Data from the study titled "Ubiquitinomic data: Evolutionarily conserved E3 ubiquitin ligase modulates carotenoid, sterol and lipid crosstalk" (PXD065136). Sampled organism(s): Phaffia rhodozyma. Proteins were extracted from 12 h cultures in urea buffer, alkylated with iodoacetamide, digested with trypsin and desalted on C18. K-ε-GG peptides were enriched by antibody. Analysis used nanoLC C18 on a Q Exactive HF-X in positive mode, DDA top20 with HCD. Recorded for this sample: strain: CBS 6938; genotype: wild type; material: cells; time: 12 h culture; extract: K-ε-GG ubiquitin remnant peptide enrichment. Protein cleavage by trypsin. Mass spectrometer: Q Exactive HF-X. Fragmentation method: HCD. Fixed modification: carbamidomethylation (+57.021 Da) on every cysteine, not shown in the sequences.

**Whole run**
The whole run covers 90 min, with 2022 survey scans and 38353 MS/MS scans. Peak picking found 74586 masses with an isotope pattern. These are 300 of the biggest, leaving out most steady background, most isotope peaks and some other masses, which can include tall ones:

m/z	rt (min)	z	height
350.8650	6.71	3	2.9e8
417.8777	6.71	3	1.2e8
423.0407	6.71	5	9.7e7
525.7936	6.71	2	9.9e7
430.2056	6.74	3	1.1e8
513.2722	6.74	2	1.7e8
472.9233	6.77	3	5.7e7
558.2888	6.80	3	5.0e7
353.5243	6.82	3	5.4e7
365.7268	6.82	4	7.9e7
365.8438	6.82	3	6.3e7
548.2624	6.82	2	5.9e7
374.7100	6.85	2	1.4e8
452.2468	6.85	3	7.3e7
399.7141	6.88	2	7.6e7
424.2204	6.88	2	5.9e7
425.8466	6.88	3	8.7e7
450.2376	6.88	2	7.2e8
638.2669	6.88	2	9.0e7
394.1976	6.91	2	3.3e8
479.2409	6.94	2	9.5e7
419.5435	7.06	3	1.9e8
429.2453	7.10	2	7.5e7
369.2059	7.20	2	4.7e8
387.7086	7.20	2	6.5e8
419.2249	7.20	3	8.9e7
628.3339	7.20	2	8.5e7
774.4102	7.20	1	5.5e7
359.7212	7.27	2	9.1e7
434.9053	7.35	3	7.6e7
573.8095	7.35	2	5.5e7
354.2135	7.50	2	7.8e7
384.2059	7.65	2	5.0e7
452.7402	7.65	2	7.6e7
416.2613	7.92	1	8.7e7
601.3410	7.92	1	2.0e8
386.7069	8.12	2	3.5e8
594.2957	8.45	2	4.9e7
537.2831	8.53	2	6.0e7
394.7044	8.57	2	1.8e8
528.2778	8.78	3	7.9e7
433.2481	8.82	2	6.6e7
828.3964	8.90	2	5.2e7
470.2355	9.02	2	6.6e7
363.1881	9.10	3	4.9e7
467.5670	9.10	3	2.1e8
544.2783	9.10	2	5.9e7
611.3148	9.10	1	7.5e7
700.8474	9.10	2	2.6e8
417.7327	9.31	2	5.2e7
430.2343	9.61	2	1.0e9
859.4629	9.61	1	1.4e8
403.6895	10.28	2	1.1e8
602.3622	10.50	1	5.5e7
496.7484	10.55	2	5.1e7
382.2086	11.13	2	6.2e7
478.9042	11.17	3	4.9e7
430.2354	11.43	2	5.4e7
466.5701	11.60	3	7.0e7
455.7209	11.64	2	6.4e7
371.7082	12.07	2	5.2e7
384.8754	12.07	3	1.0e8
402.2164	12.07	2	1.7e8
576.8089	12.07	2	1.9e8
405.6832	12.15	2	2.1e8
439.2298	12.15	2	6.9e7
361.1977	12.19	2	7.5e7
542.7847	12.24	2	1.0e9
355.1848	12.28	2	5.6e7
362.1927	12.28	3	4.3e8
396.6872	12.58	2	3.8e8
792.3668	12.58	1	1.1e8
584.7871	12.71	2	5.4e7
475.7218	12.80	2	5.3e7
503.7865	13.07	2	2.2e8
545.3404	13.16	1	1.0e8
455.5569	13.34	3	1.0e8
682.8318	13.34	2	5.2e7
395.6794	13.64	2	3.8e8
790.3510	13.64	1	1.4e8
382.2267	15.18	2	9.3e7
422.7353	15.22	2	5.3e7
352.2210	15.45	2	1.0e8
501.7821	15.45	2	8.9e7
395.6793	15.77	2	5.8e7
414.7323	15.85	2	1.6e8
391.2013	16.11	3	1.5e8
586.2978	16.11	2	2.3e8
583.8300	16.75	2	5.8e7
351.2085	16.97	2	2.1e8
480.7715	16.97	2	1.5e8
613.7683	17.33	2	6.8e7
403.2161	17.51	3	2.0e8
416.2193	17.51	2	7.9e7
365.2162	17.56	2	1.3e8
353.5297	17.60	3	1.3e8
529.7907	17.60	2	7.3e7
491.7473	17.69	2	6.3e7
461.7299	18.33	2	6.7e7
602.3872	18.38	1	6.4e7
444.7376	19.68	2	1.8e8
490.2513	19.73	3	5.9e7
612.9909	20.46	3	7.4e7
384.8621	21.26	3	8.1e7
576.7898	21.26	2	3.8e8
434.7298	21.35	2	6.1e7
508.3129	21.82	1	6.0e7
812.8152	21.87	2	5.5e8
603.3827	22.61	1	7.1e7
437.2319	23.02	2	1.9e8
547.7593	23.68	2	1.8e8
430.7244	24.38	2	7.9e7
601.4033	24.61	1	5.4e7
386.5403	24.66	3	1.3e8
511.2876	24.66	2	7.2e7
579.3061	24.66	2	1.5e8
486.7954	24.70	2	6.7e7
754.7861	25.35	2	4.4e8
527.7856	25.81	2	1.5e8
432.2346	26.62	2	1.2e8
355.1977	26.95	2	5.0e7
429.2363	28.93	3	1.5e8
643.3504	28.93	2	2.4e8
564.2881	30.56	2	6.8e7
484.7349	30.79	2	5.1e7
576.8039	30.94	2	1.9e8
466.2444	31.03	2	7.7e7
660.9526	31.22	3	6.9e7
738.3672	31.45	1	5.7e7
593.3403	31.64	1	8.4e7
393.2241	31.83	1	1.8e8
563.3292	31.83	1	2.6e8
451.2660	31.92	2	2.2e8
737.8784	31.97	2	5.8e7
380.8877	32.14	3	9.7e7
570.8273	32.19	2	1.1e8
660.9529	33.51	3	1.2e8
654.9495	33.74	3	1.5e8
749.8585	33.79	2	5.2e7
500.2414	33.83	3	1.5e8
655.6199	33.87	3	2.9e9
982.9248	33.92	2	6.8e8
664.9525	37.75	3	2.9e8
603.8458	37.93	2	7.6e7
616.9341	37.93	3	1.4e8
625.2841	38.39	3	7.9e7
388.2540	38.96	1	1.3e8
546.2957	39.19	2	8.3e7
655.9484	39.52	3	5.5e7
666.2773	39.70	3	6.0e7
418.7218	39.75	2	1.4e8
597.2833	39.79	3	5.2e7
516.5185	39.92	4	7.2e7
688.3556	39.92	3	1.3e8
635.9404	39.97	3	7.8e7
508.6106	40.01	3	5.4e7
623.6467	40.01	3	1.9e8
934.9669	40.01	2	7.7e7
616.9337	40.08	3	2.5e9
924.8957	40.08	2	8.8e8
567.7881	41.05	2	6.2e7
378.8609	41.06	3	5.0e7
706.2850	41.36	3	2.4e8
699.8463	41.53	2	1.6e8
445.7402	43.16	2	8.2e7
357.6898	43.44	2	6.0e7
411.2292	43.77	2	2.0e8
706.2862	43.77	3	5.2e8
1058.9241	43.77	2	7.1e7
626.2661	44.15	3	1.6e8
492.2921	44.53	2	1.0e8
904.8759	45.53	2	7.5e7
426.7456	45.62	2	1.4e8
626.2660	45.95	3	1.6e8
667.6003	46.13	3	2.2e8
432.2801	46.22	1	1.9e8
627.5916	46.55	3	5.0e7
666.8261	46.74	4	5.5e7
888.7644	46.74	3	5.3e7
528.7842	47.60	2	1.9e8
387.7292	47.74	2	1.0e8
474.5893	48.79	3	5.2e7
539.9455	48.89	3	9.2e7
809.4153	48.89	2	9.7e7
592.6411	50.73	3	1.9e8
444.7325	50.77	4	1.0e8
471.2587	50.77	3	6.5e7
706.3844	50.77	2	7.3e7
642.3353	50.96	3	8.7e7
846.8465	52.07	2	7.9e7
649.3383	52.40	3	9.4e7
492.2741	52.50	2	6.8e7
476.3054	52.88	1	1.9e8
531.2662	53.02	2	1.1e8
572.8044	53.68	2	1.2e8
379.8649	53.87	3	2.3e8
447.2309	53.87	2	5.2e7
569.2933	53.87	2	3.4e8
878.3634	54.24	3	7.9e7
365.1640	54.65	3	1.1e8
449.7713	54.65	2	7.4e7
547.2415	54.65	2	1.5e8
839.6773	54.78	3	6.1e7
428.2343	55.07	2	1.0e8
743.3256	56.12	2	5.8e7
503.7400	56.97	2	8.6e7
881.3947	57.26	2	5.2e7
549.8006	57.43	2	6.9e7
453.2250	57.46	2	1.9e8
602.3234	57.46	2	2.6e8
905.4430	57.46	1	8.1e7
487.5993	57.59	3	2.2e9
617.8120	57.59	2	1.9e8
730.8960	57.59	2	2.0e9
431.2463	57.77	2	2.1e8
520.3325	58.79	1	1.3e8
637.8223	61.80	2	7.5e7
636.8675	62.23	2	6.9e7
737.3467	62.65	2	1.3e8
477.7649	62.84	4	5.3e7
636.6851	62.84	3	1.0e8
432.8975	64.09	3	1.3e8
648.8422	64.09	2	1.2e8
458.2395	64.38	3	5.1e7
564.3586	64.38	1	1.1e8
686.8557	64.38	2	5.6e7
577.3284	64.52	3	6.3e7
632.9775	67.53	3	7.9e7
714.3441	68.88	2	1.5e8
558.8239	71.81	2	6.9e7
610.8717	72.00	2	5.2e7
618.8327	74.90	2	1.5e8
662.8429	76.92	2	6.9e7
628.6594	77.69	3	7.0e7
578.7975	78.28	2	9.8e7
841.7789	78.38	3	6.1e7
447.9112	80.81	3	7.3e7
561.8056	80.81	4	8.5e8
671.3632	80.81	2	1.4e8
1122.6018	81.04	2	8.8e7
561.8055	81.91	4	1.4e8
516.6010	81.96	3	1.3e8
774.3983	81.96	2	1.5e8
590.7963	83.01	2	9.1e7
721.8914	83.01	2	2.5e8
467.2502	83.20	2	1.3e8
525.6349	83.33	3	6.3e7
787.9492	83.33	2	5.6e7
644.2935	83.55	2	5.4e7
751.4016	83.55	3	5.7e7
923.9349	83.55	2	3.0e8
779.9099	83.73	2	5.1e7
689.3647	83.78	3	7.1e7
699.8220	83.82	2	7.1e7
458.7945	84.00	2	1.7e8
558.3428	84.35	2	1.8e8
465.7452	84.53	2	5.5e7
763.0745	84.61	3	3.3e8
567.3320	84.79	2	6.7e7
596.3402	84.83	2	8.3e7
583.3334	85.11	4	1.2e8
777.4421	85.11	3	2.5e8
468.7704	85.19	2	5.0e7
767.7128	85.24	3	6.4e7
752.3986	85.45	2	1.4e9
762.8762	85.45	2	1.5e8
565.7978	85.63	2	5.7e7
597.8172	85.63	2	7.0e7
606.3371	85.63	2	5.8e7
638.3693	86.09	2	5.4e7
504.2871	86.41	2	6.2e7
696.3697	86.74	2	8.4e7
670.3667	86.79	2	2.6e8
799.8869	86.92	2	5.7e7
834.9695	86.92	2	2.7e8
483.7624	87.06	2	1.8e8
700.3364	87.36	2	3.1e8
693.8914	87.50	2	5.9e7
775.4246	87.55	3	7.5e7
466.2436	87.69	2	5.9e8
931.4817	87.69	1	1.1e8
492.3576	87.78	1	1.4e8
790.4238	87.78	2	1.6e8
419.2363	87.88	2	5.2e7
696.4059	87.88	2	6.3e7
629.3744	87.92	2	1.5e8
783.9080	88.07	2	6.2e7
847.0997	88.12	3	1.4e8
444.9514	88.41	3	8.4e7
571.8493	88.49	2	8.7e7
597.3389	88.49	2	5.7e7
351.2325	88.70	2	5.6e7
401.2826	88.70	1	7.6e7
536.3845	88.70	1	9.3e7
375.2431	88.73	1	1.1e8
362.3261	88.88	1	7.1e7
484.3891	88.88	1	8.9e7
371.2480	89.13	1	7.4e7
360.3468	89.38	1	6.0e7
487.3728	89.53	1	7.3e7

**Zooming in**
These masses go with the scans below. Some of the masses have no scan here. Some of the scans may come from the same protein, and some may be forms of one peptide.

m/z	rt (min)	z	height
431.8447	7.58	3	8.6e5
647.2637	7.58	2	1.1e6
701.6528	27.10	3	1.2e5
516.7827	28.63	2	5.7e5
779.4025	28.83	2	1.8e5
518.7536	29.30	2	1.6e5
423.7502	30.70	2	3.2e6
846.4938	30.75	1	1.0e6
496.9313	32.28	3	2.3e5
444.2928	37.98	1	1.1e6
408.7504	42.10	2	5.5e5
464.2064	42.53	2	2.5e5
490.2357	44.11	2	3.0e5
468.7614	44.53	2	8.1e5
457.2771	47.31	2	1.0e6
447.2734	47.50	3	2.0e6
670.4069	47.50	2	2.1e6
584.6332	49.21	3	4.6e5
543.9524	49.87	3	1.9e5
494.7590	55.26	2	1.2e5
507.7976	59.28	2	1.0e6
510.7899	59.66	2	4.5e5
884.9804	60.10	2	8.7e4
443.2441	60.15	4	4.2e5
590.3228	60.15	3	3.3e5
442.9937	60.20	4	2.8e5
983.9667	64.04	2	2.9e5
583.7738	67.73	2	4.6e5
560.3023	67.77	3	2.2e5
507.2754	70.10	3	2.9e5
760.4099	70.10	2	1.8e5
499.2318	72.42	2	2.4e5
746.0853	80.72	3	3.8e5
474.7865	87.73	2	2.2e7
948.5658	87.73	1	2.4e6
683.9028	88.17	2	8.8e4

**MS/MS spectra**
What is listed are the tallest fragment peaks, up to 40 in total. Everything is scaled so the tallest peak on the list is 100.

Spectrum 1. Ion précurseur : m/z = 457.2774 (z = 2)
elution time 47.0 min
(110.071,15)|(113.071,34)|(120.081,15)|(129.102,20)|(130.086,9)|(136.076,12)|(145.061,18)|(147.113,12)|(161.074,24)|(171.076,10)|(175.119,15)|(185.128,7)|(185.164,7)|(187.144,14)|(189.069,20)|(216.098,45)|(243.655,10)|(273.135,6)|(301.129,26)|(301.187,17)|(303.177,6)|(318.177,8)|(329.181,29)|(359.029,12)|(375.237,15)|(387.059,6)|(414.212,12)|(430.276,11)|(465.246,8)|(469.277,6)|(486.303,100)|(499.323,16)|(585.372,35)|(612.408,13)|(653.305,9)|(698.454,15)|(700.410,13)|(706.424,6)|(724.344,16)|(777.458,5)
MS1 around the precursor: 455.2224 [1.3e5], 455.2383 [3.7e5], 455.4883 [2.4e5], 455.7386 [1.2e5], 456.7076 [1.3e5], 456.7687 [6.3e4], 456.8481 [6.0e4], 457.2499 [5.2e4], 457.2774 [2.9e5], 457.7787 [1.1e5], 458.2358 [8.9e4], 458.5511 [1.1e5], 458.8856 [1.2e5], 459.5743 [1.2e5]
Proposed peptide: SGALVPLTR
Match probability: 0.99
Other candidates: none close
Ions assigned:
b2 145.061
y1 175.119
int(AL) 185.128
b3 216.098
y4^2 243.655
a4 301.187
b4 329.181
y4-17 469.277
y4 486.303
y5 585.372
y6 698.454

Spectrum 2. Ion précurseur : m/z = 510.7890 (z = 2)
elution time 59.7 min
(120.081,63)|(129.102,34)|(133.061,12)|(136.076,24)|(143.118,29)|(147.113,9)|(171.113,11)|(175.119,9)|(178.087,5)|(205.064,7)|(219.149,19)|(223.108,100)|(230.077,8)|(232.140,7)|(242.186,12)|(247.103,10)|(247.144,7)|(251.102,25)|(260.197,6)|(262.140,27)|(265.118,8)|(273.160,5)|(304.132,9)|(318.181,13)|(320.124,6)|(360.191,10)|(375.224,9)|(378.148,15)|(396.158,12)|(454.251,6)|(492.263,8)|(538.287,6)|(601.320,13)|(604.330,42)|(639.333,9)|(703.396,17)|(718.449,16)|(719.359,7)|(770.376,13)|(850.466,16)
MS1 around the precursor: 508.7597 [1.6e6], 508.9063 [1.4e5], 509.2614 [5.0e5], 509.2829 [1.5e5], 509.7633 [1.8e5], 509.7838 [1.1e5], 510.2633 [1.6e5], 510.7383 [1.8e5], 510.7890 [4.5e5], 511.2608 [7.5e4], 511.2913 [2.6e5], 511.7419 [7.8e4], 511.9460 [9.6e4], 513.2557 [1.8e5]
Proposed peptide: GIFVGGETIK
Match probability: 0.99
Other candidates: none close
Ions assigned:
immonium F 120.081
y1-18 129.102
a2 143.118
y1 147.113
b2 171.113
y2-18 242.186
y2 260.197
b3 318.181
y6 604.330
y7 703.396
y8 850.466

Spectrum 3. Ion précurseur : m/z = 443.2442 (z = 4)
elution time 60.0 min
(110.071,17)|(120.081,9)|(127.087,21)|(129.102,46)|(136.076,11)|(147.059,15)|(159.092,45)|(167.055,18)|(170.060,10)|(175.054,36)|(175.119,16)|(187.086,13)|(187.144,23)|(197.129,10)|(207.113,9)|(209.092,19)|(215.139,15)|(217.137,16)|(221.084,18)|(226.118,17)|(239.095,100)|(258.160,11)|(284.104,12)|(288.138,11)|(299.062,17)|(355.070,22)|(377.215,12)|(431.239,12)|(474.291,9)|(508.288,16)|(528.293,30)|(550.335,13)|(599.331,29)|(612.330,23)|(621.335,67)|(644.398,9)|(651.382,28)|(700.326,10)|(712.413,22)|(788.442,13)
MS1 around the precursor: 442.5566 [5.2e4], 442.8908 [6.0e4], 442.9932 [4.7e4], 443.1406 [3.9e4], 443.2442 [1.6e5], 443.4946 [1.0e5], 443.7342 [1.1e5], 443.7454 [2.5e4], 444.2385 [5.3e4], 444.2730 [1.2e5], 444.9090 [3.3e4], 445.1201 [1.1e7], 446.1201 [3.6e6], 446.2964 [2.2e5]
Proposed peptide: VWNKPEGGLHTYLVR at M+1
Match probability: 0.90
Other candidates: none close
Ions assigned:
immonium H 110.071
immonium Y 136.076
immonium W 159.092
y1 175.119
a2 258.160
y9^2 508.288
b4 528.293
y4 550.335
y11-18^2 612.330
y11^2 621.335
y5 651.382
y6 788.442

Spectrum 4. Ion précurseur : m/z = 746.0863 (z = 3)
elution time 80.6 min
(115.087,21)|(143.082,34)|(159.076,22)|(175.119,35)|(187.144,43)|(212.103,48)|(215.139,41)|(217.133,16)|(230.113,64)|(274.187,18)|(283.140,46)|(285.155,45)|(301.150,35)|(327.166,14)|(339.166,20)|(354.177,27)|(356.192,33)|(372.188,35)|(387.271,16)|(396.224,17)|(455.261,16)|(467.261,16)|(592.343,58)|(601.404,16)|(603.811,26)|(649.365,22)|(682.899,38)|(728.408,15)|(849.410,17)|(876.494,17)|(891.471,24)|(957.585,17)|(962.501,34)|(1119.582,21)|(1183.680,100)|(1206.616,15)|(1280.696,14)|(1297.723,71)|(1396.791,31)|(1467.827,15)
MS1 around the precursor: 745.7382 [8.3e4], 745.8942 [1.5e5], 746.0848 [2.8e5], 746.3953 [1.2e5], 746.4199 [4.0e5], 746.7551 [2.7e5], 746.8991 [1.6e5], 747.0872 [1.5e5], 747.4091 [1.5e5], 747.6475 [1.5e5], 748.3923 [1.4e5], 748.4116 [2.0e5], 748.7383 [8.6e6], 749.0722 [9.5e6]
Proposed peptide: AASAALGNLAVNPENK[GG]TLIVR
Match probability: 0.99
Other candidates: none close
Ions assigned:
a2 115.087
b2 143.082
int(AS) 159.076
y1 175.119
int(TL-28) 187.144
b3-18 212.103
int(TL) 215.139
b3 230.113
y2 274.187
b4-18 283.140
int(LGN) 285.155
b4 301.150
b5-18 354.177
int(ALGN) 356.192
b5 372.188
y3 387.271
b6-18 467.261
y9^2 592.343
y5 601.404
y10^2 649.365
y15^2 876.494
y7 957.585
y9 1183.680
y10-17 1280.696
y10 1297.723
y11 1396.791
y12 1467.827

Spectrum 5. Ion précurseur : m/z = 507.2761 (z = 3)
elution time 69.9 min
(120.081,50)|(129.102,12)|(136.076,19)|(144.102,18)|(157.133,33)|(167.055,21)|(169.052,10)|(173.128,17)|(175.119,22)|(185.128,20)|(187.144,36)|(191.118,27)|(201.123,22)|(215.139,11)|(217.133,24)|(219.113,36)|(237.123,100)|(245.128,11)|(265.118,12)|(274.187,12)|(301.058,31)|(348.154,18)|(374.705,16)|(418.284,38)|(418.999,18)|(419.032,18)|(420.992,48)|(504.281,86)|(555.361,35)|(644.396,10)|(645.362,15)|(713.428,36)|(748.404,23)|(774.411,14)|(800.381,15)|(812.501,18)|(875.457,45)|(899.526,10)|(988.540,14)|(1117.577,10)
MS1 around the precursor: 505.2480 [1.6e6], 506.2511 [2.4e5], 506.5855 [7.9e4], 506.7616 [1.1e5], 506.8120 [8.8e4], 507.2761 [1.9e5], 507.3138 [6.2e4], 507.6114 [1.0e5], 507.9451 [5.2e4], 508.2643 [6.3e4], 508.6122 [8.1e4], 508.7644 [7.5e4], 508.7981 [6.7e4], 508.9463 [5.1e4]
Proposed peptide: LAFAEITEK[GG]EVR
Match probability: 0.99
Other candidates: none close
Ions assigned:
immonium F 120.081
a2 157.133
y1 175.119
b2 185.128
y2 274.187
int(FAE) 348.154
b6 645.362
y5 774.411
b8 875.457
y7 988.540
b9 1117.577

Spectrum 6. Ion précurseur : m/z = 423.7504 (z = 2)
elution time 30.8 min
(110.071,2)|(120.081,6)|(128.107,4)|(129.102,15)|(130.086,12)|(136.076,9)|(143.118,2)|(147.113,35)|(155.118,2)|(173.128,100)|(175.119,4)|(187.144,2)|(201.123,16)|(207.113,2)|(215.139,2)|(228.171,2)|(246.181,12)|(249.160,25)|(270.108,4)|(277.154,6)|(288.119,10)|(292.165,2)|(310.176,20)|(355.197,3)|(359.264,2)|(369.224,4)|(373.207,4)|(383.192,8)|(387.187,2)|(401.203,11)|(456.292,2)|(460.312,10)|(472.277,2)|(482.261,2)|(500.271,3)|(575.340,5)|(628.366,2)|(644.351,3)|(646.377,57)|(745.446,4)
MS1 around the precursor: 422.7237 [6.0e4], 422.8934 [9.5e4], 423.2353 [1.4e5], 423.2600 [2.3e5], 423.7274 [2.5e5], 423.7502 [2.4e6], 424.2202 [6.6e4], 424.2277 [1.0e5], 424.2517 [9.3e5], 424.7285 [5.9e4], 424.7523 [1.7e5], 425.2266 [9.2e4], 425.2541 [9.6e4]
Proposed peptide: TVADTIVK
Match probability: 0.99
Other candidates: none close
Ions assigned:
y1-18 129.102
y1-17 130.086
y1 147.113
a2 173.128
int(TI-28) 187.144
b2 201.123
int(TI) 215.139
y2-18 228.171
y2 246.181
int(ADT-18) 270.108
int(ADT) 288.119
y3 359.264
b4 387.187
int(ADTI) 401.203
y4 460.312
y5 575.340
y6-18 628.366
y6 646.377
y7 745.446

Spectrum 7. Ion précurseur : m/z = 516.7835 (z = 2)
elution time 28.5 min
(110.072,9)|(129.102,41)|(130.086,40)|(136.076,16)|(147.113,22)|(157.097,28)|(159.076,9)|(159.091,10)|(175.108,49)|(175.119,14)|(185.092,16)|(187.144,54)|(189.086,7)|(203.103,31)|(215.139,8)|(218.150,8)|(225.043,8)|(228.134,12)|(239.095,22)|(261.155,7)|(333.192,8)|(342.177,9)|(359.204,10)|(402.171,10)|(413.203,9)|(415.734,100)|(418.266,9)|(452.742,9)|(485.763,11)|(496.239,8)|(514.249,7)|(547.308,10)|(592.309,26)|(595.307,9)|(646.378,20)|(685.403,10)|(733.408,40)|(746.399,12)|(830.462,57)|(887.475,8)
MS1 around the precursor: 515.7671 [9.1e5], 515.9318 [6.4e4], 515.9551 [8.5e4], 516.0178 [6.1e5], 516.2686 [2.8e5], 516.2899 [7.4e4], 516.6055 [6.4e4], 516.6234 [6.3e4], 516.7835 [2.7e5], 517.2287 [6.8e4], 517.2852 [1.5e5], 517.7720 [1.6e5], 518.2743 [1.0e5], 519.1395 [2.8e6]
Proposed peptide: TTPSVETVAK
Match probability: 0.99
Other candidates: none close
Ions assigned:
y1-18 129.102
y1-17 130.086
y1 147.113
a2 175.108
b2-18 185.092
b2 203.103
y2 218.150
int(PSVE) 413.203
y8^2 415.734
y4 418.266
int(PSVET) 514.249
y5 547.308
y6 646.378
y7 733.408
y8 830.462

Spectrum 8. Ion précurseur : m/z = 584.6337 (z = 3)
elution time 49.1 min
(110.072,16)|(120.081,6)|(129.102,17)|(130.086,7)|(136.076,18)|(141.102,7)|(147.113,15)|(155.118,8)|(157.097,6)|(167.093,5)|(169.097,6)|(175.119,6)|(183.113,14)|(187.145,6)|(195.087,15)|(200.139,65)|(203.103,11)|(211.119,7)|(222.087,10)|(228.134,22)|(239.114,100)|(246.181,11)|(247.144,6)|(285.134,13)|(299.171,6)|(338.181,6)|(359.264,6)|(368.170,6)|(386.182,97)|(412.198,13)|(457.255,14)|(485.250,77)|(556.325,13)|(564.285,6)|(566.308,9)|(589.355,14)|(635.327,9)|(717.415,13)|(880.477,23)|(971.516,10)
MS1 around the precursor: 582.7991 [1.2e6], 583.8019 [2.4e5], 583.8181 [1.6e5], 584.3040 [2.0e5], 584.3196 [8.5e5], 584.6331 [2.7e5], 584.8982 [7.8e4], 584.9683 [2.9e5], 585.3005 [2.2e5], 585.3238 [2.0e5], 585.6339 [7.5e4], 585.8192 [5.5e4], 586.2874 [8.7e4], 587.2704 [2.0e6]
Proposed peptide: NLASDEK[GG]YQTEIVK
Match probability: 0.99
Other candidates: none close
Ions assigned:
y1-18 129.102
y1-17 130.086
immonium Y 136.076
y1 147.113
a2 200.139
b2 228.134
y2 246.181
b3 299.171
y3 359.264
y5 589.355
y6 717.415
y7 880.477

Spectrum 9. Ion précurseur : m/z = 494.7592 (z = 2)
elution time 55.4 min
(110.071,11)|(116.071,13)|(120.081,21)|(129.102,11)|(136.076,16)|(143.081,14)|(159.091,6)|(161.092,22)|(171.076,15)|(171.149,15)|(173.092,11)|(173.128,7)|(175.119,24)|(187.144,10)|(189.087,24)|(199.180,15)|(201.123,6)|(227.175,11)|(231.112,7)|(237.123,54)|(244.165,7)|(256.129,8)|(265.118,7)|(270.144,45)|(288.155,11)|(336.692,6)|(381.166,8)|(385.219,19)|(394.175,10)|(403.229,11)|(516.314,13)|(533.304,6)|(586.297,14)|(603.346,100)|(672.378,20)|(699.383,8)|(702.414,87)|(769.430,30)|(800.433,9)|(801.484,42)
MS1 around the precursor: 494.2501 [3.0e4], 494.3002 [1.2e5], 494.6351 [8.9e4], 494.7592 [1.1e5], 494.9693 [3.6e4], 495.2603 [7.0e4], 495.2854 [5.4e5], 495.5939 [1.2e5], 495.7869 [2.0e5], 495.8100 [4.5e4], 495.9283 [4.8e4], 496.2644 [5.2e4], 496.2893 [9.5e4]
Proposed peptide: TSTLTFYR
Match probability: 0.80
Other candidates: another sequence or form (confidence 0.20)
Ions assigned:
immonium F 120.081
immonium Y 136.076
a2 161.092
b2-18 171.076
y1 175.119
b2 189.087
y4 586.297
y5 699.383
y6 800.433
Looks chimeric with: STVVSLVER (2+), giving b3 288.155, y3 403.229, y4 516.314, y5 603.346, y6 702.414, y7 801.484

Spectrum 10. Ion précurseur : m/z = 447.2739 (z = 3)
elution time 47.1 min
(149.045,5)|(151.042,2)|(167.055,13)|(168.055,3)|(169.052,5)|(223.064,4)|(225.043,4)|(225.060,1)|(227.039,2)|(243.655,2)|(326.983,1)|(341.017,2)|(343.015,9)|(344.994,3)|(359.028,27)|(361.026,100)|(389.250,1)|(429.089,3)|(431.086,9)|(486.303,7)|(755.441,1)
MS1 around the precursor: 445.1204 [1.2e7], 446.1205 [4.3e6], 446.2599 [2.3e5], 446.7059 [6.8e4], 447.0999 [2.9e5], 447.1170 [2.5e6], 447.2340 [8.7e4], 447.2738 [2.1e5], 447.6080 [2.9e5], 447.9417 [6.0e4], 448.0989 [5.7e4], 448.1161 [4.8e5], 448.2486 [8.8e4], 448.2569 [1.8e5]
Compared with scan 1, this peptide measures about 426.26 Da heavier. Recurring here: that scan's y4 and y4^2. Shifted by that mass: scan 1's b4 to 755.441 (b7 here).
Proposed peptide: IAK[GG]SGALVPLTR
Match probability: 0.90
Other candidates: none close
Ions assigned:
y4^2 243.655
y3 389.250
y4 486.303
b7 755.441

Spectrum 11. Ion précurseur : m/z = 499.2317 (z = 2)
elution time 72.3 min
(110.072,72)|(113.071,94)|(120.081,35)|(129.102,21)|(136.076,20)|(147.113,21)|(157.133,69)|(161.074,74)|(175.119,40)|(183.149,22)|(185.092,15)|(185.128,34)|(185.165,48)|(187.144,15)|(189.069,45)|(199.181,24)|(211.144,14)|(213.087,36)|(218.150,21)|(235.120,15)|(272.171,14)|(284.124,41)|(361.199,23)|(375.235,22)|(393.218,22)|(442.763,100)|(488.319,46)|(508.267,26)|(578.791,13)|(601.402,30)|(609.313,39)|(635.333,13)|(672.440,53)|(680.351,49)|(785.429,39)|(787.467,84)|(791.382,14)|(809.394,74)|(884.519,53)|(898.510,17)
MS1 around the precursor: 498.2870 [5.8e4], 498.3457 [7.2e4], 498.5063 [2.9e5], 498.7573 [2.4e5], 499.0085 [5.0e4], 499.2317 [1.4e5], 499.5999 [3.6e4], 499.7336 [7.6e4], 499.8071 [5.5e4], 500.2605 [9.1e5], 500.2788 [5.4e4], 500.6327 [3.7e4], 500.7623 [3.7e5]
Proposed peptide: GMEATFWR
Match probability: 0.99
Other candidates: none close
Ions assigned:
immonium F 120.081
a2 161.074
y1 175.119
b2 189.069
y2 361.199
y3 508.267
y4 609.313
y5 680.351
y6-18 791.382
y6 809.394
Looks chimeric with: IPDALLISR (2+), giving b2 211.144, y3 375.235, y4 488.319, y5 601.402, y6 672.440, y7 787.467, y8 884.519

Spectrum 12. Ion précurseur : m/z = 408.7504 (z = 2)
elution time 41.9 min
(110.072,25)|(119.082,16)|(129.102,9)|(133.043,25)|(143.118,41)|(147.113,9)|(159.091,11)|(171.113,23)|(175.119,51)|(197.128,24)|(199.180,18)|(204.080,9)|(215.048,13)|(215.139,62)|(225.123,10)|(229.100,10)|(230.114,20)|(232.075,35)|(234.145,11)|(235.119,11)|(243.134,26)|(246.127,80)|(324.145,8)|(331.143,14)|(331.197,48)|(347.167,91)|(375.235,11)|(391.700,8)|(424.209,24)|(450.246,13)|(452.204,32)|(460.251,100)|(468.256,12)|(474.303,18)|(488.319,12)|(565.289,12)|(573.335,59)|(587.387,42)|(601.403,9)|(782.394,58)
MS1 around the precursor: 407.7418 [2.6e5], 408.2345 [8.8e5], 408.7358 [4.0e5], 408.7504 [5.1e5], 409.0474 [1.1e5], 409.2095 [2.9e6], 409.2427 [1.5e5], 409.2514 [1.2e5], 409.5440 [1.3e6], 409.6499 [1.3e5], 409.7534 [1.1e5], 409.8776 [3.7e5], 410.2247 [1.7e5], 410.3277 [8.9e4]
Proposed peptide: TQLVSLR
Match probability: 0.90
Other candidates: none close
Ions assigned:
y1 175.119
b2 230.114
y3 375.235
y4 474.303
y5 587.387
Looks chimeric with: VACIGAWHPSK (3+), giving y1 147.113, b2 171.113, y2 234.145, b3 331.143, y3 331.197, y4 468.256, y7 782.394

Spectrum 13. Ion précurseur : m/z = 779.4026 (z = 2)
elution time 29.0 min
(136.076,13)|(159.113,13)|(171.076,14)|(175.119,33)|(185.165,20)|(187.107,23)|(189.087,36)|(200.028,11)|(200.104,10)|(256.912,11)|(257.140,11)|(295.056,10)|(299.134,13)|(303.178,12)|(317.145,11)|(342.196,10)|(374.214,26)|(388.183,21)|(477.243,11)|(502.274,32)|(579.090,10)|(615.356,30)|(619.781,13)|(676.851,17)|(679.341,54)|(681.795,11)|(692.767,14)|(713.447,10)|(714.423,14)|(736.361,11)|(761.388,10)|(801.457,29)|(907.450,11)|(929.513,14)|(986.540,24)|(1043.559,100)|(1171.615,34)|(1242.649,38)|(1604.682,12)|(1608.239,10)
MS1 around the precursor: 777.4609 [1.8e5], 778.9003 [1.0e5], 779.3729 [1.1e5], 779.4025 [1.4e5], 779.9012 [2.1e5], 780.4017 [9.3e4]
Proposed peptide: no reliable match

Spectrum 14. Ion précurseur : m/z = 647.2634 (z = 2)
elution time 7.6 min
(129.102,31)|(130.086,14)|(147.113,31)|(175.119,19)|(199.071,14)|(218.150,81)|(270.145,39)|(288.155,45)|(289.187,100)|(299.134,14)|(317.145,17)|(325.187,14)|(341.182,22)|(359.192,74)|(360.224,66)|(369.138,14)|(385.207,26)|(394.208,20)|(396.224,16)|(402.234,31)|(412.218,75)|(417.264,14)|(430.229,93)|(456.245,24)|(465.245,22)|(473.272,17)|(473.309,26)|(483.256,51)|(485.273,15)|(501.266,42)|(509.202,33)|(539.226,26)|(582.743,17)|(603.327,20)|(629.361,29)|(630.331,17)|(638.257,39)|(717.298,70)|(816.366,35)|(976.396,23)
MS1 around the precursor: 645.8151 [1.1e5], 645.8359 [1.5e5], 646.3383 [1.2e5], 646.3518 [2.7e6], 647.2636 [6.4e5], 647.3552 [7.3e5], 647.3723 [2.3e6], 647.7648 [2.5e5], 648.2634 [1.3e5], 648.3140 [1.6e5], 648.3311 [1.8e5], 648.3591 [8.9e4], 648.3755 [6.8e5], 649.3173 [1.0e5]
Proposed peptide: ESTCVAHCSDK
Match probability: 0.99
Other candidates: none close
Ions assigned:
y1-18 129.102
y1-17 130.086
y1 147.113
b2-18 199.071
y4 509.202
y9^2 539.226
y10^2 582.743
prec-18^2 638.257
y6 717.298
y7 816.366
y8 976.396

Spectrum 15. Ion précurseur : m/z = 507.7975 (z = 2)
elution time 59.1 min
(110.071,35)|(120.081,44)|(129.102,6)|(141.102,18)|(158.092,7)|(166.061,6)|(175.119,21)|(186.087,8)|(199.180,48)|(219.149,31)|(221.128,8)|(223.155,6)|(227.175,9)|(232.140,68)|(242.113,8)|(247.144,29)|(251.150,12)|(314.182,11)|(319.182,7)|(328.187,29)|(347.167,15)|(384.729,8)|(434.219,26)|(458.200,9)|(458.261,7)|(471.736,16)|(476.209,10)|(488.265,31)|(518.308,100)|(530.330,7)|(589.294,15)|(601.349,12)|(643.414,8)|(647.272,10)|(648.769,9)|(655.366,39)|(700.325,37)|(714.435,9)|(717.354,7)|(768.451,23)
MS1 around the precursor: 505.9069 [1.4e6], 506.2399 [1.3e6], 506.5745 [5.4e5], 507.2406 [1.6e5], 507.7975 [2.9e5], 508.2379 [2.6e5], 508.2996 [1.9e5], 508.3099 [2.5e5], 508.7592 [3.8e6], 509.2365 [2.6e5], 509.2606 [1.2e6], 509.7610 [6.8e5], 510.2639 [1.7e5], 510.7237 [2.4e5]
Proposed peptide: VFIHPFVR
Match probability: 0.99
Other candidates: none close
Ions assigned:
immonium H 110.071
immonium F 120.081
y1-17 158.092
y1 175.119
a2 219.149
int(IH-28) 223.155
b2 247.144
int(IH) 251.150
y5^2 328.187
y6^2 384.729
y7^2 458.261
y4 518.308
y5 655.366
y6 768.451

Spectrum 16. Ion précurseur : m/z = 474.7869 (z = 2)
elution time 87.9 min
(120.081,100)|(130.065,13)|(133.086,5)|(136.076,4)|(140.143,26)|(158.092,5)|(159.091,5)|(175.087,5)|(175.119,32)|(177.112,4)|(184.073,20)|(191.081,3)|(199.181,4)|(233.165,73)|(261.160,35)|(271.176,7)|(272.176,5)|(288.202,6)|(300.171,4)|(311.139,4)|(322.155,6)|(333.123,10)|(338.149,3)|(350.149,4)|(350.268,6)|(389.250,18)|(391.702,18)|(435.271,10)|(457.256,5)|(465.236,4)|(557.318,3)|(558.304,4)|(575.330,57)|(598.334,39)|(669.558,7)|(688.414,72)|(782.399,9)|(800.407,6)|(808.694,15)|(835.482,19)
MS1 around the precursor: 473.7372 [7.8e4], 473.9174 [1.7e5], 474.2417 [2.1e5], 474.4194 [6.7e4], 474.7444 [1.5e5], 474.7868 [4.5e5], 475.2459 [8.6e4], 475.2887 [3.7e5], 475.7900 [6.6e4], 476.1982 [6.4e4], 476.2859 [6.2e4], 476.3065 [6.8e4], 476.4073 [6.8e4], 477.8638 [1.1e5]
Proposed peptide: LFIWTLR
Match probability: 0.98
Other candidates: none close
Ions assigned:
immonium F 120.081
y1-17 158.092
immonium W 159.091
y1 175.119
a2 233.165
b2 261.160
y2-17 271.176
int(IW-28) 272.176
y2 288.202
int(IW) 300.171
y3 389.250
y4-18 557.318
y4-17 558.304
y4 575.330
y5 688.414
y6 835.482

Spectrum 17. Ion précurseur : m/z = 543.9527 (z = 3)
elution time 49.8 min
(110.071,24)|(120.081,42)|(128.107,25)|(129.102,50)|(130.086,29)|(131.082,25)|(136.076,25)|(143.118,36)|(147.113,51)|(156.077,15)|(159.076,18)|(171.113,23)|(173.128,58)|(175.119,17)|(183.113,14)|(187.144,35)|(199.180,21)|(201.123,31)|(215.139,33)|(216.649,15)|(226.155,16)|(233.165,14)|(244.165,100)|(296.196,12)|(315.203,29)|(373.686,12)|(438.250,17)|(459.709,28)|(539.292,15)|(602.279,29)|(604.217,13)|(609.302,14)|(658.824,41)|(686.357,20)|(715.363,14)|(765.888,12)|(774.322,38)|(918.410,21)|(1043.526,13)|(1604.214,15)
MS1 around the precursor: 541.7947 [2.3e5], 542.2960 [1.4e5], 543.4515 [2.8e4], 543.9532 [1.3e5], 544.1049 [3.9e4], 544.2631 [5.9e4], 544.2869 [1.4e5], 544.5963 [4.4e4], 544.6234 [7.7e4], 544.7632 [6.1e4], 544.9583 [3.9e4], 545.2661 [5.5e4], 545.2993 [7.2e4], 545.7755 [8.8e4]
Proposed peptide: VTILCDK[GG]FTGHPK
Match probability: 0.99
Other candidates: none close
Ions assigned:
immonium H 110.071
immonium F 120.081
y1-18 129.102
y1-17 130.086
int(TG-28) 131.082
y1 147.113
int(TG) 159.076
a2 173.128
b2-18 183.113
int(TI-28) 187.144
b2 201.123
int(TI) 215.139
y2-18 226.155
y2 244.165
b3-18 296.196
y4 438.250
y5 539.292
y9^2 602.279
y10^2 658.824
y6 686.357
y11^2 715.363
y12^2 765.888
y8 1043.526

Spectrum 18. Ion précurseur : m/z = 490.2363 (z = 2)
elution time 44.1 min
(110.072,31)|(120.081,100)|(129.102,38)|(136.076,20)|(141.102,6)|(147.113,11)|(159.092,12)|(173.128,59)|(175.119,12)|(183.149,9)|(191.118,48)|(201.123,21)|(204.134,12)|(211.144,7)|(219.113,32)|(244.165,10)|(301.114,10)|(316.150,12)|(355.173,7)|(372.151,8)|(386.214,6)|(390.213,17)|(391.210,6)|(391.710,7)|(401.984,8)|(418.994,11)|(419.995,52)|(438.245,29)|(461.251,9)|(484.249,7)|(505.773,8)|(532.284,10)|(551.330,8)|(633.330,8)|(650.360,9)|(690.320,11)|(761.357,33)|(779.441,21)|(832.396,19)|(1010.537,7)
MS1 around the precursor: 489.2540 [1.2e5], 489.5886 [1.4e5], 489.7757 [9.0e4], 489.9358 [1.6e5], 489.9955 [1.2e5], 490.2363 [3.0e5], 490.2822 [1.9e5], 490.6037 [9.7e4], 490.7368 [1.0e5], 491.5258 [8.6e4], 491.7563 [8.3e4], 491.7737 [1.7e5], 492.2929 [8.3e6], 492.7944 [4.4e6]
Proposed peptide: FAANDAWGK
Match probability: 0.99
Other candidates: none close
Ions assigned:
immonium F 120.081
y1-18 129.102
y1 147.113
immonium W 159.092
a2 191.118
y2 204.134
b2 219.113
int(AND) 301.114
int(AAND) 372.151
y3 390.213
y4 461.251
y6 690.320
y7 761.357
y8 832.396

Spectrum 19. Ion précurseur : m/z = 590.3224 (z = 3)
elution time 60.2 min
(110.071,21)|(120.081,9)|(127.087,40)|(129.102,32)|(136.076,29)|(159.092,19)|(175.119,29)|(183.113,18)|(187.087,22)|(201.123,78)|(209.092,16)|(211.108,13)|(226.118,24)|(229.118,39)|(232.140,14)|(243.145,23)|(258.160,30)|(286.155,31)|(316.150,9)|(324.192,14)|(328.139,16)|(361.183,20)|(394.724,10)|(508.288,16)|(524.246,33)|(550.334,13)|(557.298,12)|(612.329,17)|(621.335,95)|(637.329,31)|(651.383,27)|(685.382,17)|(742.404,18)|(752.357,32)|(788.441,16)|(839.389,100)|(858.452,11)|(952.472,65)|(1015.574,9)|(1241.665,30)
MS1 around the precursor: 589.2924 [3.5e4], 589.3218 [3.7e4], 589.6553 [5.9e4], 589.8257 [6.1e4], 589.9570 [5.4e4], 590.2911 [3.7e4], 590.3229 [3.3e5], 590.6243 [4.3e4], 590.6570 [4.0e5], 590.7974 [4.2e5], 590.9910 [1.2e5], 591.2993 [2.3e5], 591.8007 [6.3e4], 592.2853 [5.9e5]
Proposed peptide: VWNKPEGGLHTYLVR
Match probability: 0.99
Other candidates: none close
Ions assigned:
immonium H 110.071
immonium Y 136.076
immonium W 159.092
y1 175.119
a2 258.160
b2 286.155
y6^2 394.724
y9^2 508.288
y4 550.334
y14^3 557.298
y11-18^2 612.329
y11^2 621.335
y5 651.383
y12^2 685.382
y13^2 742.404
y6 788.441
y9 1015.574
y11 1241.665

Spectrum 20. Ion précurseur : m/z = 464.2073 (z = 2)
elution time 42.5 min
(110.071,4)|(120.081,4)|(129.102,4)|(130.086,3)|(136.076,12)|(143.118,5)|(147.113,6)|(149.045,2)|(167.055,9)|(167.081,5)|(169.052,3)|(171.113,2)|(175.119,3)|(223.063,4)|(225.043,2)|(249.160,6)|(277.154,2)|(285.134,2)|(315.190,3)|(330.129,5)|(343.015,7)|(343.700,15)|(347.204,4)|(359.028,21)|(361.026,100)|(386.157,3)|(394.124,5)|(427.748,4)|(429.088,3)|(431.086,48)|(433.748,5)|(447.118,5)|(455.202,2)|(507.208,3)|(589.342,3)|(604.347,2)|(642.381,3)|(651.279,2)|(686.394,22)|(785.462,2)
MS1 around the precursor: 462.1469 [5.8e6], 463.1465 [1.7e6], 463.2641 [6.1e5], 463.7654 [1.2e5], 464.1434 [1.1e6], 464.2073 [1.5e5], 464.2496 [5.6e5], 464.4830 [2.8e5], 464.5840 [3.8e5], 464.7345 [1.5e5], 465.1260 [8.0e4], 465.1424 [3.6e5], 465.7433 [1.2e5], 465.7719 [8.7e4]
Proposed peptide: QMQDFMK
Match probability: 0.60
Other candidates: another sequence or form (confidence 0.40)
Ions assigned:
immonium F 120.081
y1-18 129.102
y1-17 130.086
y1 147.113
prec-18^2 455.202
y5-17 651.279

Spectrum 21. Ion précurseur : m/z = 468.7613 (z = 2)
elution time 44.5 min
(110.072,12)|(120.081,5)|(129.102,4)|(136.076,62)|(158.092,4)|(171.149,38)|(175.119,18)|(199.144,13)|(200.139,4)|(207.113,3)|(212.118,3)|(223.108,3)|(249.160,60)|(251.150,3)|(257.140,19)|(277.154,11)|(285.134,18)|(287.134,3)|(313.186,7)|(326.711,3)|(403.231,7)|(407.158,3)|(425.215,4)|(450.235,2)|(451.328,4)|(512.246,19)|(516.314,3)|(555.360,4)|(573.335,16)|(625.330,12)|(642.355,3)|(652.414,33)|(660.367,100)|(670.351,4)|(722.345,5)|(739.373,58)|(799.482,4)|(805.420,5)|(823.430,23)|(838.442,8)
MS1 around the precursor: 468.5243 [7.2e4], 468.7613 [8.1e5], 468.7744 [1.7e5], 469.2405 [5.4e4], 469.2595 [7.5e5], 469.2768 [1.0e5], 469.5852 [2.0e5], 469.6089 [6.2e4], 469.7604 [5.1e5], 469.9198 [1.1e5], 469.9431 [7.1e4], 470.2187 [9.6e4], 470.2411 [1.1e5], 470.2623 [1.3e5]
Proposed peptide: LYSGLVER
Match probability: 0.99
Other candidates: none close
Ions assigned:
immonium Y 136.076
y1-17 158.092
y1 175.119
a2 249.160
b2 277.154
y2-17 287.134
y3 403.231
y4 516.314
y5 573.335
y6-18 642.355
y6 660.367
y7-18 805.420
y7 823.430
Looks chimeric with: VVNLSSYR (2+), giving b2 199.144, b3 313.186, y3 425.215, y4 512.246, y5 625.330, y6 739.373, y7 838.442

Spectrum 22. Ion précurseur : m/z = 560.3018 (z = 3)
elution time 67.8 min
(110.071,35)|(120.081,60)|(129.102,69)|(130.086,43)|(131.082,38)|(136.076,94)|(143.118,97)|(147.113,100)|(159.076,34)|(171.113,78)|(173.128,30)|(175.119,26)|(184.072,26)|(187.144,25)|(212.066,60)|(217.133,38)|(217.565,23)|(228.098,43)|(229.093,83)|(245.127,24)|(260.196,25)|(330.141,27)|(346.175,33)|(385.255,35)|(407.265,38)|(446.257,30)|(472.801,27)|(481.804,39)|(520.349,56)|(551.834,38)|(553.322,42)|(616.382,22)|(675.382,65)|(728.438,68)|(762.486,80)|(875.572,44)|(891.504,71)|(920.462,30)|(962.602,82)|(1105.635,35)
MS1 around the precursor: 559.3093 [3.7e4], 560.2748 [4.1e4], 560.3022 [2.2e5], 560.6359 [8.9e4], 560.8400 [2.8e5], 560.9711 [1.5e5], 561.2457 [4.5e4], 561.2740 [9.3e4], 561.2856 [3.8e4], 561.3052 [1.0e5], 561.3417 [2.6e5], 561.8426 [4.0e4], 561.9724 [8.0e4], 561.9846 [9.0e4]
Proposed peptide: NNTPFTIYGTGKPLR
Match probability: 0.99
Other candidates: none close
Ions assigned:
immonium F 120.081
immonium Y 136.076
y1 175.119
b2-17 212.066
b2 229.093
b3 330.141
int(TPF) 346.175
y3 385.255
y8^2 446.257
y10^2 553.322
y12^2 675.382
y7 728.438
y8 891.504
y10 1105.635

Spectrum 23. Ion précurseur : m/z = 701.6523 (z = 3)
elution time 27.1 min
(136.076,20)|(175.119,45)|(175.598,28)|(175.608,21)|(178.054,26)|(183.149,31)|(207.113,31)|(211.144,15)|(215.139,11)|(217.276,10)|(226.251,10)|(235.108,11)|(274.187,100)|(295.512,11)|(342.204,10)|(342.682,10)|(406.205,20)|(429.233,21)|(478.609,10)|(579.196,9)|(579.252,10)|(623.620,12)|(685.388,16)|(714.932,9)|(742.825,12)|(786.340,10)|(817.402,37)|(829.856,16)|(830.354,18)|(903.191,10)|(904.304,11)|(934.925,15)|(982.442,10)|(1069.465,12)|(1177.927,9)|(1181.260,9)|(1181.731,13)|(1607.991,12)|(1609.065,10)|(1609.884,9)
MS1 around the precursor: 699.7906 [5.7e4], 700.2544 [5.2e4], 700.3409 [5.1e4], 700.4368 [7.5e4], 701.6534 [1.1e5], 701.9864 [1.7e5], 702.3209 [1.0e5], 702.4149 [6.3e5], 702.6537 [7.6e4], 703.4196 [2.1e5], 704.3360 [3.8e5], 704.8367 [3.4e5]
Proposed peptide: AYPLSSGPSSSSSCSK[GG]GSSR
Match probability: 0.90
Other candidates: none close
Ions assigned:
immonium Y 136.076
y1 175.119
a2 207.113
b2 235.108
y4 406.205
y18^3 623.620
y14^2 742.825
y15^2 786.340
y16^2 829.856
y16^2 iso1 830.354
y18^2 934.925
y8 982.442
y9 1069.465

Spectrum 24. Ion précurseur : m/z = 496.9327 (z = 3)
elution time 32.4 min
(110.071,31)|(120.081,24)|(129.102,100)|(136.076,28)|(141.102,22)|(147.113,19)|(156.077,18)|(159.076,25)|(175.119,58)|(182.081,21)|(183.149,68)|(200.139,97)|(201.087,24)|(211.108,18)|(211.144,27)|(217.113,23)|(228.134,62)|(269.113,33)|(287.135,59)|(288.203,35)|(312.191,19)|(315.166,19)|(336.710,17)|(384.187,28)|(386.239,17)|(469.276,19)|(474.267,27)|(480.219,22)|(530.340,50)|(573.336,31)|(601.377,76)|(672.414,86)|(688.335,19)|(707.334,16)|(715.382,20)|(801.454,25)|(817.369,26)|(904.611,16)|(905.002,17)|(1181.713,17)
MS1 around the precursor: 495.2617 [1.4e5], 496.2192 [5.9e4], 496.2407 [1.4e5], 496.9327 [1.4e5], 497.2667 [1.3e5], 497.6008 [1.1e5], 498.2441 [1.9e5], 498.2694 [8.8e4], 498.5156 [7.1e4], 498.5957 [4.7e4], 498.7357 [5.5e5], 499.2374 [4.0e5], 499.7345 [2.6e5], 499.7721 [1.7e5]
Proposed peptide: VKEMEAEAAK[GG]LR
Match probability: 0.99
Other candidates: none close
Ions assigned:
y1 175.119
b2-17 211.144
y2 288.203
y5^2 336.710
y3 530.340
y4 601.377
y5 672.414
b6 688.335
y6 801.454
b7 817.369

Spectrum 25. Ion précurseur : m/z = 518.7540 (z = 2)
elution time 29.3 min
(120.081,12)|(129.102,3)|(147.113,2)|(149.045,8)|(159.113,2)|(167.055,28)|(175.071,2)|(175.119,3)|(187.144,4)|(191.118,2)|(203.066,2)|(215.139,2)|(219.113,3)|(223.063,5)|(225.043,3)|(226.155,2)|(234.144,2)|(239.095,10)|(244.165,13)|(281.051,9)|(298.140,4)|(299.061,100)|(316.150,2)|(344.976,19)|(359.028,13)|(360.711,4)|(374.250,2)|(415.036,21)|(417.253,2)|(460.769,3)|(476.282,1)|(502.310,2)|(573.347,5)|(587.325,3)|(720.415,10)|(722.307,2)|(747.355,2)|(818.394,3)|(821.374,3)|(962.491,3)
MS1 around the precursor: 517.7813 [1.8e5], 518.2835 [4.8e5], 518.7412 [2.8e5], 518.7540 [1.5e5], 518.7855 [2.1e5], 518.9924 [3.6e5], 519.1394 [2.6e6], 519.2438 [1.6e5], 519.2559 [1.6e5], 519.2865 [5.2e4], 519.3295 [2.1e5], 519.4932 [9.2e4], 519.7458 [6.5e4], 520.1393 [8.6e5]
Proposed peptide: FAACGQINR
Match probability: 0.75
Other candidates: another sequence or form (confidence 0.25)
Ions assigned:
immonium F 120.081
y1 175.119
a2 191.118
b2 219.113
y5 587.325
y6 747.355
y7 818.394

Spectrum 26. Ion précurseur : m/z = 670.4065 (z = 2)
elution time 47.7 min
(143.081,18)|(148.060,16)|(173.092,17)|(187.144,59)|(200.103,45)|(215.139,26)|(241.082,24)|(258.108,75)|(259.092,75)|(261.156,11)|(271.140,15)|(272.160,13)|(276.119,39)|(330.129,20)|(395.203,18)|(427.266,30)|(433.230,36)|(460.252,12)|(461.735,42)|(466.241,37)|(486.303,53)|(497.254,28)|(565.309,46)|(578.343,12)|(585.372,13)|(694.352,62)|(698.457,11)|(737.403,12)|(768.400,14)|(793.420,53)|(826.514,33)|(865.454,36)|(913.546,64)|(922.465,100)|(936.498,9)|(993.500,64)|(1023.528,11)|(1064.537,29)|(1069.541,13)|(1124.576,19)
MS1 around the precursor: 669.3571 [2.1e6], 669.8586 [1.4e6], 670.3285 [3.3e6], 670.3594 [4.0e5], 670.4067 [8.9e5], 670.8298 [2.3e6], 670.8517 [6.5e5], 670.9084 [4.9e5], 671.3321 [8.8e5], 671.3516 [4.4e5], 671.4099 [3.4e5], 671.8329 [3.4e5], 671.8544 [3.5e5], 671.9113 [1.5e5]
Compared with scan 1, the neutral mass is about 426.26 Da heavier. Recurring here: that scan's y4, y5 and y6.
Proposed peptide: IAK[GG]SGALVPLTR
Match probability: 0.99
Other candidates: none close
Ions assigned:
b3 427.266
y4 486.303
y10^2 578.343
y5 585.372
y6 698.457
y8 826.514
y9 913.546

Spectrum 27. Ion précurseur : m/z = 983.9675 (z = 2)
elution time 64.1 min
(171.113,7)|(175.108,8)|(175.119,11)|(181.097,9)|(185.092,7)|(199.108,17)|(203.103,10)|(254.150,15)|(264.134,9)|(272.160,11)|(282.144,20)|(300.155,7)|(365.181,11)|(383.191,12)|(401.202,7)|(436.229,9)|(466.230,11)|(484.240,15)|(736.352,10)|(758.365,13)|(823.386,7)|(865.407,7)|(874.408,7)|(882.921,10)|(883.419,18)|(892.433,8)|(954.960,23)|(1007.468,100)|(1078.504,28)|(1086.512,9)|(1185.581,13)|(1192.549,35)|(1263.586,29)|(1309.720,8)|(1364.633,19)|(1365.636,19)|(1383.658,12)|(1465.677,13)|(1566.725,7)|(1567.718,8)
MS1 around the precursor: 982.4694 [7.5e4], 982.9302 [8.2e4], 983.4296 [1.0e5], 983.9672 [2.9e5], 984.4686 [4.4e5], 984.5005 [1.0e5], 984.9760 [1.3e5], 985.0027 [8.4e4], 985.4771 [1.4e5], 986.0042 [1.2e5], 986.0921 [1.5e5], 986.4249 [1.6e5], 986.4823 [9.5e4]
Proposed peptide: TTPTTTTANAPSSGGWFNR
Match probability: 0.99
Other candidates: none close
Ions assigned:
int(TP-28) 171.113
a2 175.108
y1 175.119
int(TP-18) 181.097
b2-18 185.092
int(TP) 199.108
b2 203.103
a3 272.160
b3-18 282.144
b3 300.155
b4-18 383.191
b4 401.202
y3 436.229
b5-18 484.240
y6 736.352
y7 823.386
y17-17^2 874.408
y17^2 882.921
y17^2 iso1 883.419
y9 1007.468
y10 1078.504
y11 1192.549
y12 1263.586
y13 1364.633
y13 iso1 1365.636
y14 1465.677
y15 1566.725
y15 iso1 1567.718

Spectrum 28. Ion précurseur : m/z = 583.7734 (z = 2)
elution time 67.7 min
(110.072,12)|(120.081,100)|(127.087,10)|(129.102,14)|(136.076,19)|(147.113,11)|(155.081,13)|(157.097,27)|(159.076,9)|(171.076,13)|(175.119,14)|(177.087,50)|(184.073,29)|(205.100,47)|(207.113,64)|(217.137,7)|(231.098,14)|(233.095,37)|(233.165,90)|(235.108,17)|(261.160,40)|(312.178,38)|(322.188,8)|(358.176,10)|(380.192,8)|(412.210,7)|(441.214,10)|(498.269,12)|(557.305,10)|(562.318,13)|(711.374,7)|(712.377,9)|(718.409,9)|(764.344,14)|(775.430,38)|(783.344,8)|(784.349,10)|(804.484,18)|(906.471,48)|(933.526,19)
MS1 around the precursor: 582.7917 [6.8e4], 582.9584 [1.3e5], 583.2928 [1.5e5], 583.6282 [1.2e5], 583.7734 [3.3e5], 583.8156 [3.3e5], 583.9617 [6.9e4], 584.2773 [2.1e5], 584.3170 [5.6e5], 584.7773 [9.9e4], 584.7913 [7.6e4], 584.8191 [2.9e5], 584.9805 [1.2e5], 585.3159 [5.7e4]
Proposed peptide: TMLGPPYTESA
Match probability: 0.90
Other candidates: none close
Ions assigned:
immonium Y 136.076
y2-18 159.076
y2 177.087
a2 205.100
b2 233.095
y7 764.344

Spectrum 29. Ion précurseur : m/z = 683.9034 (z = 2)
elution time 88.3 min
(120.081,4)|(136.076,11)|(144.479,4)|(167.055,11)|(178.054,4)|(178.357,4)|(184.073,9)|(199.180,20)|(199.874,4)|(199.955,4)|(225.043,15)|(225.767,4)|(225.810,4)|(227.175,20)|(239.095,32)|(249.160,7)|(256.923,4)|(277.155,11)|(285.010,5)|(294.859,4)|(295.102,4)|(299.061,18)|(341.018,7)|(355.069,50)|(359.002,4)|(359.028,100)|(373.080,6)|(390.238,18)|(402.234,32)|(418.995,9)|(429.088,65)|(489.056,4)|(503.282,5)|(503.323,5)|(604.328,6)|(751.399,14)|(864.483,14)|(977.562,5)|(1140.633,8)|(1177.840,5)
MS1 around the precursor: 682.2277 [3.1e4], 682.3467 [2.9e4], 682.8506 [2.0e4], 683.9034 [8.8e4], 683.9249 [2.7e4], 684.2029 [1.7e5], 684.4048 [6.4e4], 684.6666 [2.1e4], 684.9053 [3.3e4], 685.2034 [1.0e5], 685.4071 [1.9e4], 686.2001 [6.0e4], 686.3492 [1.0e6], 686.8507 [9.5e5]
Proposed peptide: ILYLLFTTPGTK
Match probability: 0.99
Other candidates: none close
Ions assigned:
immonium F 120.081
immonium Y 136.076
a2 199.180
b2 227.175
b3 390.238
y4 402.234
y5 503.282
b4 503.323
y6 604.328
y7 751.399
y8 864.483
y9 977.562
y10 1140.633

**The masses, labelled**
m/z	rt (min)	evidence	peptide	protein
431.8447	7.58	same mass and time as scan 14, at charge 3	ESTCVAHCSDK	Mitochondrial import inner membrane translocase subunit (A0A0F7SXV2)
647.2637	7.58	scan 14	ESTCVAHCSDK	Mitochondrial import inner membrane translocase subunit (A0A0F7SXV2)
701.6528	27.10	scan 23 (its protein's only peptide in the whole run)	AYPLSSGPSSSSSCSK[GG]GSSR	Uncharacterized protein (A0A0F7SNG3) (rests on one peptide)
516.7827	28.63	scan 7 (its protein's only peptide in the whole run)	TTPSVETVAK	type I protein arginine methyltransferase (A0A0F7SRX4) (rests on one peptide)
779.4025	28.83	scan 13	unknown	-
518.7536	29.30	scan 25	FAACGQINR (uncertain)	Splicing factor RNPS1, SR protein superfamily (A0A0F7SGP0), if the peptide is right
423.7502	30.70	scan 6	TVADTIVK	GDP-L-fucose synthase (A0A0F7SQF7)
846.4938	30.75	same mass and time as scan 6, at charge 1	TVADTIVK	GDP-L-fucose synthase (A0A0F7SQF7)
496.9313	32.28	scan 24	VKEMEAEAAK[GG]LR	Splicing factor RNPS1, SR protein superfamily (A0A0F7SGP0)
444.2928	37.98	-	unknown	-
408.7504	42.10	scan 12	TQLVSLR	GDPGTP exchange factor Sec2p (A0A0F7SN94)
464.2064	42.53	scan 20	QMQDFMK (uncertain)	Mitochondrial import inner membrane translocase subunit (A0A0F7SXV2), if the peptide is right
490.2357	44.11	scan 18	FAANDAWGK	Organic acid transporter (A0A0F7SQ92)
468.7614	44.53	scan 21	LYSGLVER	Mitochondrial import inner membrane translocase subunit (A0A0F7SXV2)
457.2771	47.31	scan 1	SGALVPLTR	Vacuolar protein 8 (A0A0F7STC1)
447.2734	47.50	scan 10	IAK[GG]SGALVPLTR	Vacuolar protein 8 (A0A0F7STC1)
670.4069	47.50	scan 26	IAK[GG]SGALVPLTR	Vacuolar protein 8 (A0A0F7STC1)
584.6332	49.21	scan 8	NLASDEK[GG]YQTEIVK	Vacuolar protein 8 (A0A0F7STC1)
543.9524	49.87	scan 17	VTILCDK[GG]FTGHPK	Splicing factor RNPS1, SR protein superfamily (A0A0F7SGP0)
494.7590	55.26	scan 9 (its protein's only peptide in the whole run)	TSTLTFYR (uncertain)	BRCT domain (A0A0F7STK6), if the peptide is right (rests on one peptide)
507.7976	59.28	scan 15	VFIHPFVR	Mitochondrial/chloroplast ribosomal protein L6 (A0A0F7SFN6)
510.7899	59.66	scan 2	GIFVGGETIK	Mitochondrial/chloroplast ribosomal protein L6 (A0A0F7SFN6)
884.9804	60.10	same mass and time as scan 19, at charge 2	VWNKPEGGLHTYLVR	Vacuolar protein 8 (A0A0F7STC1)
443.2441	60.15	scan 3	VWNKPEGGLHTYLVR at M+1	Vacuolar protein 8 (A0A0F7STC1)
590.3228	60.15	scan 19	VWNKPEGGLHTYLVR	Vacuolar protein 8 (A0A0F7STC1)
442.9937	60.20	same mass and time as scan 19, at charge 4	VWNKPEGGLHTYLVR	Vacuolar protein 8 (A0A0F7STC1)
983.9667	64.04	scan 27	TTPTTTTANAPSSGGWFNR	GDPGTP exchange factor Sec2p (A0A0F7SN94)
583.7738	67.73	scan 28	TMLGPPYTESA	Organic acid transporter (A0A0F7SQ92)
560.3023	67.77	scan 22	NNTPFTIYGTGKPLR	GDP-L-fucose synthase (A0A0F7SQF7)
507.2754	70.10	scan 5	LAFAEITEK[GG]EVR	Vacuolar protein 8 (A0A0F7STC1)
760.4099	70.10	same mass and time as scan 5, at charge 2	LAFAEITEK[GG]EVR	Vacuolar protein 8 (A0A0F7STC1)
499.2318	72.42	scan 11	GMEATFWR	Organic acid transporter (A0A0F7SQ92)
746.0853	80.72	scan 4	AASAALGNLAVNPENK[GG]TLIVR	Vacuolar protein 8 (A0A0F7STC1)
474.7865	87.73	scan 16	LFIWTLR	GDP-L-fucose synthase (A0A0F7SQF7)
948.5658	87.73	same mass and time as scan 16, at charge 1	LFIWTLR	GDP-L-fucose synthase (A0A0F7SQF7)
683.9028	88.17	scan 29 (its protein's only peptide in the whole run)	ILYLLFTTPGTK	Coeffector of mDia Rho GTPase, regulates actin polymerization and cell adhesion turnover (A0A0F7SH28) (rests on one peptide)

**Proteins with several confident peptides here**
- Scans 1, 3, 4, 5, 8, 10, 19 and 26: 6 peptides of Vacuolar protein 8 (A0A0F7STC1, Phaffia rhodozyma). These scans cover residues 61-72, 96-116, 155-166, 269-282 and 450-464 of its 611 residues.
- Scans 2 and 15: 2 peptides of Mitochondrial/chloroplast ribosomal protein L6 (A0A0F7SFN6, Phaffia rhodozyma). These scans cover residues 86-93 and 235-244 of its 251 residues.
- Scans 6, 16 and 22: 3 peptides of GDP-L-fucose synthase (A0A0F7SQF7, Phaffia rhodozyma). These scans cover residues 203-217, 228-234 and 256-263 of its 332 residues.
- Scans 11, 18 and 28: 3 peptides of Organic acid transporter (A0A0F7SQ92, Phaffia rhodozyma). These scans cover residues 91-99, 168-175 and 291-301 of its 301 residues.
- Scans 12 and 27: 2 peptides of GDPGTP exchange factor Sec2p (A0A0F7SN94, Phaffia rhodozyma). These scans cover residues 229-247 and 362-368 of its 612 residues.
- Scans 14 and 21: 2 peptides of Mitochondrial import inner membrane translocase subunit (A0A0F7SXV2, Phaffia rhodozyma). These scans cover residues 29-36 and 54-64 of its 87 residues. Scan 20 may belong here too.
- Scans 17 and 24: 2 peptides of Splicing factor RNPS1, SR protein superfamily (A0A0F7SGP0, Phaffia rhodozyma). These scans cover residues 27-38 and 113-125 of its 197 residues. Scan 25 may belong here too.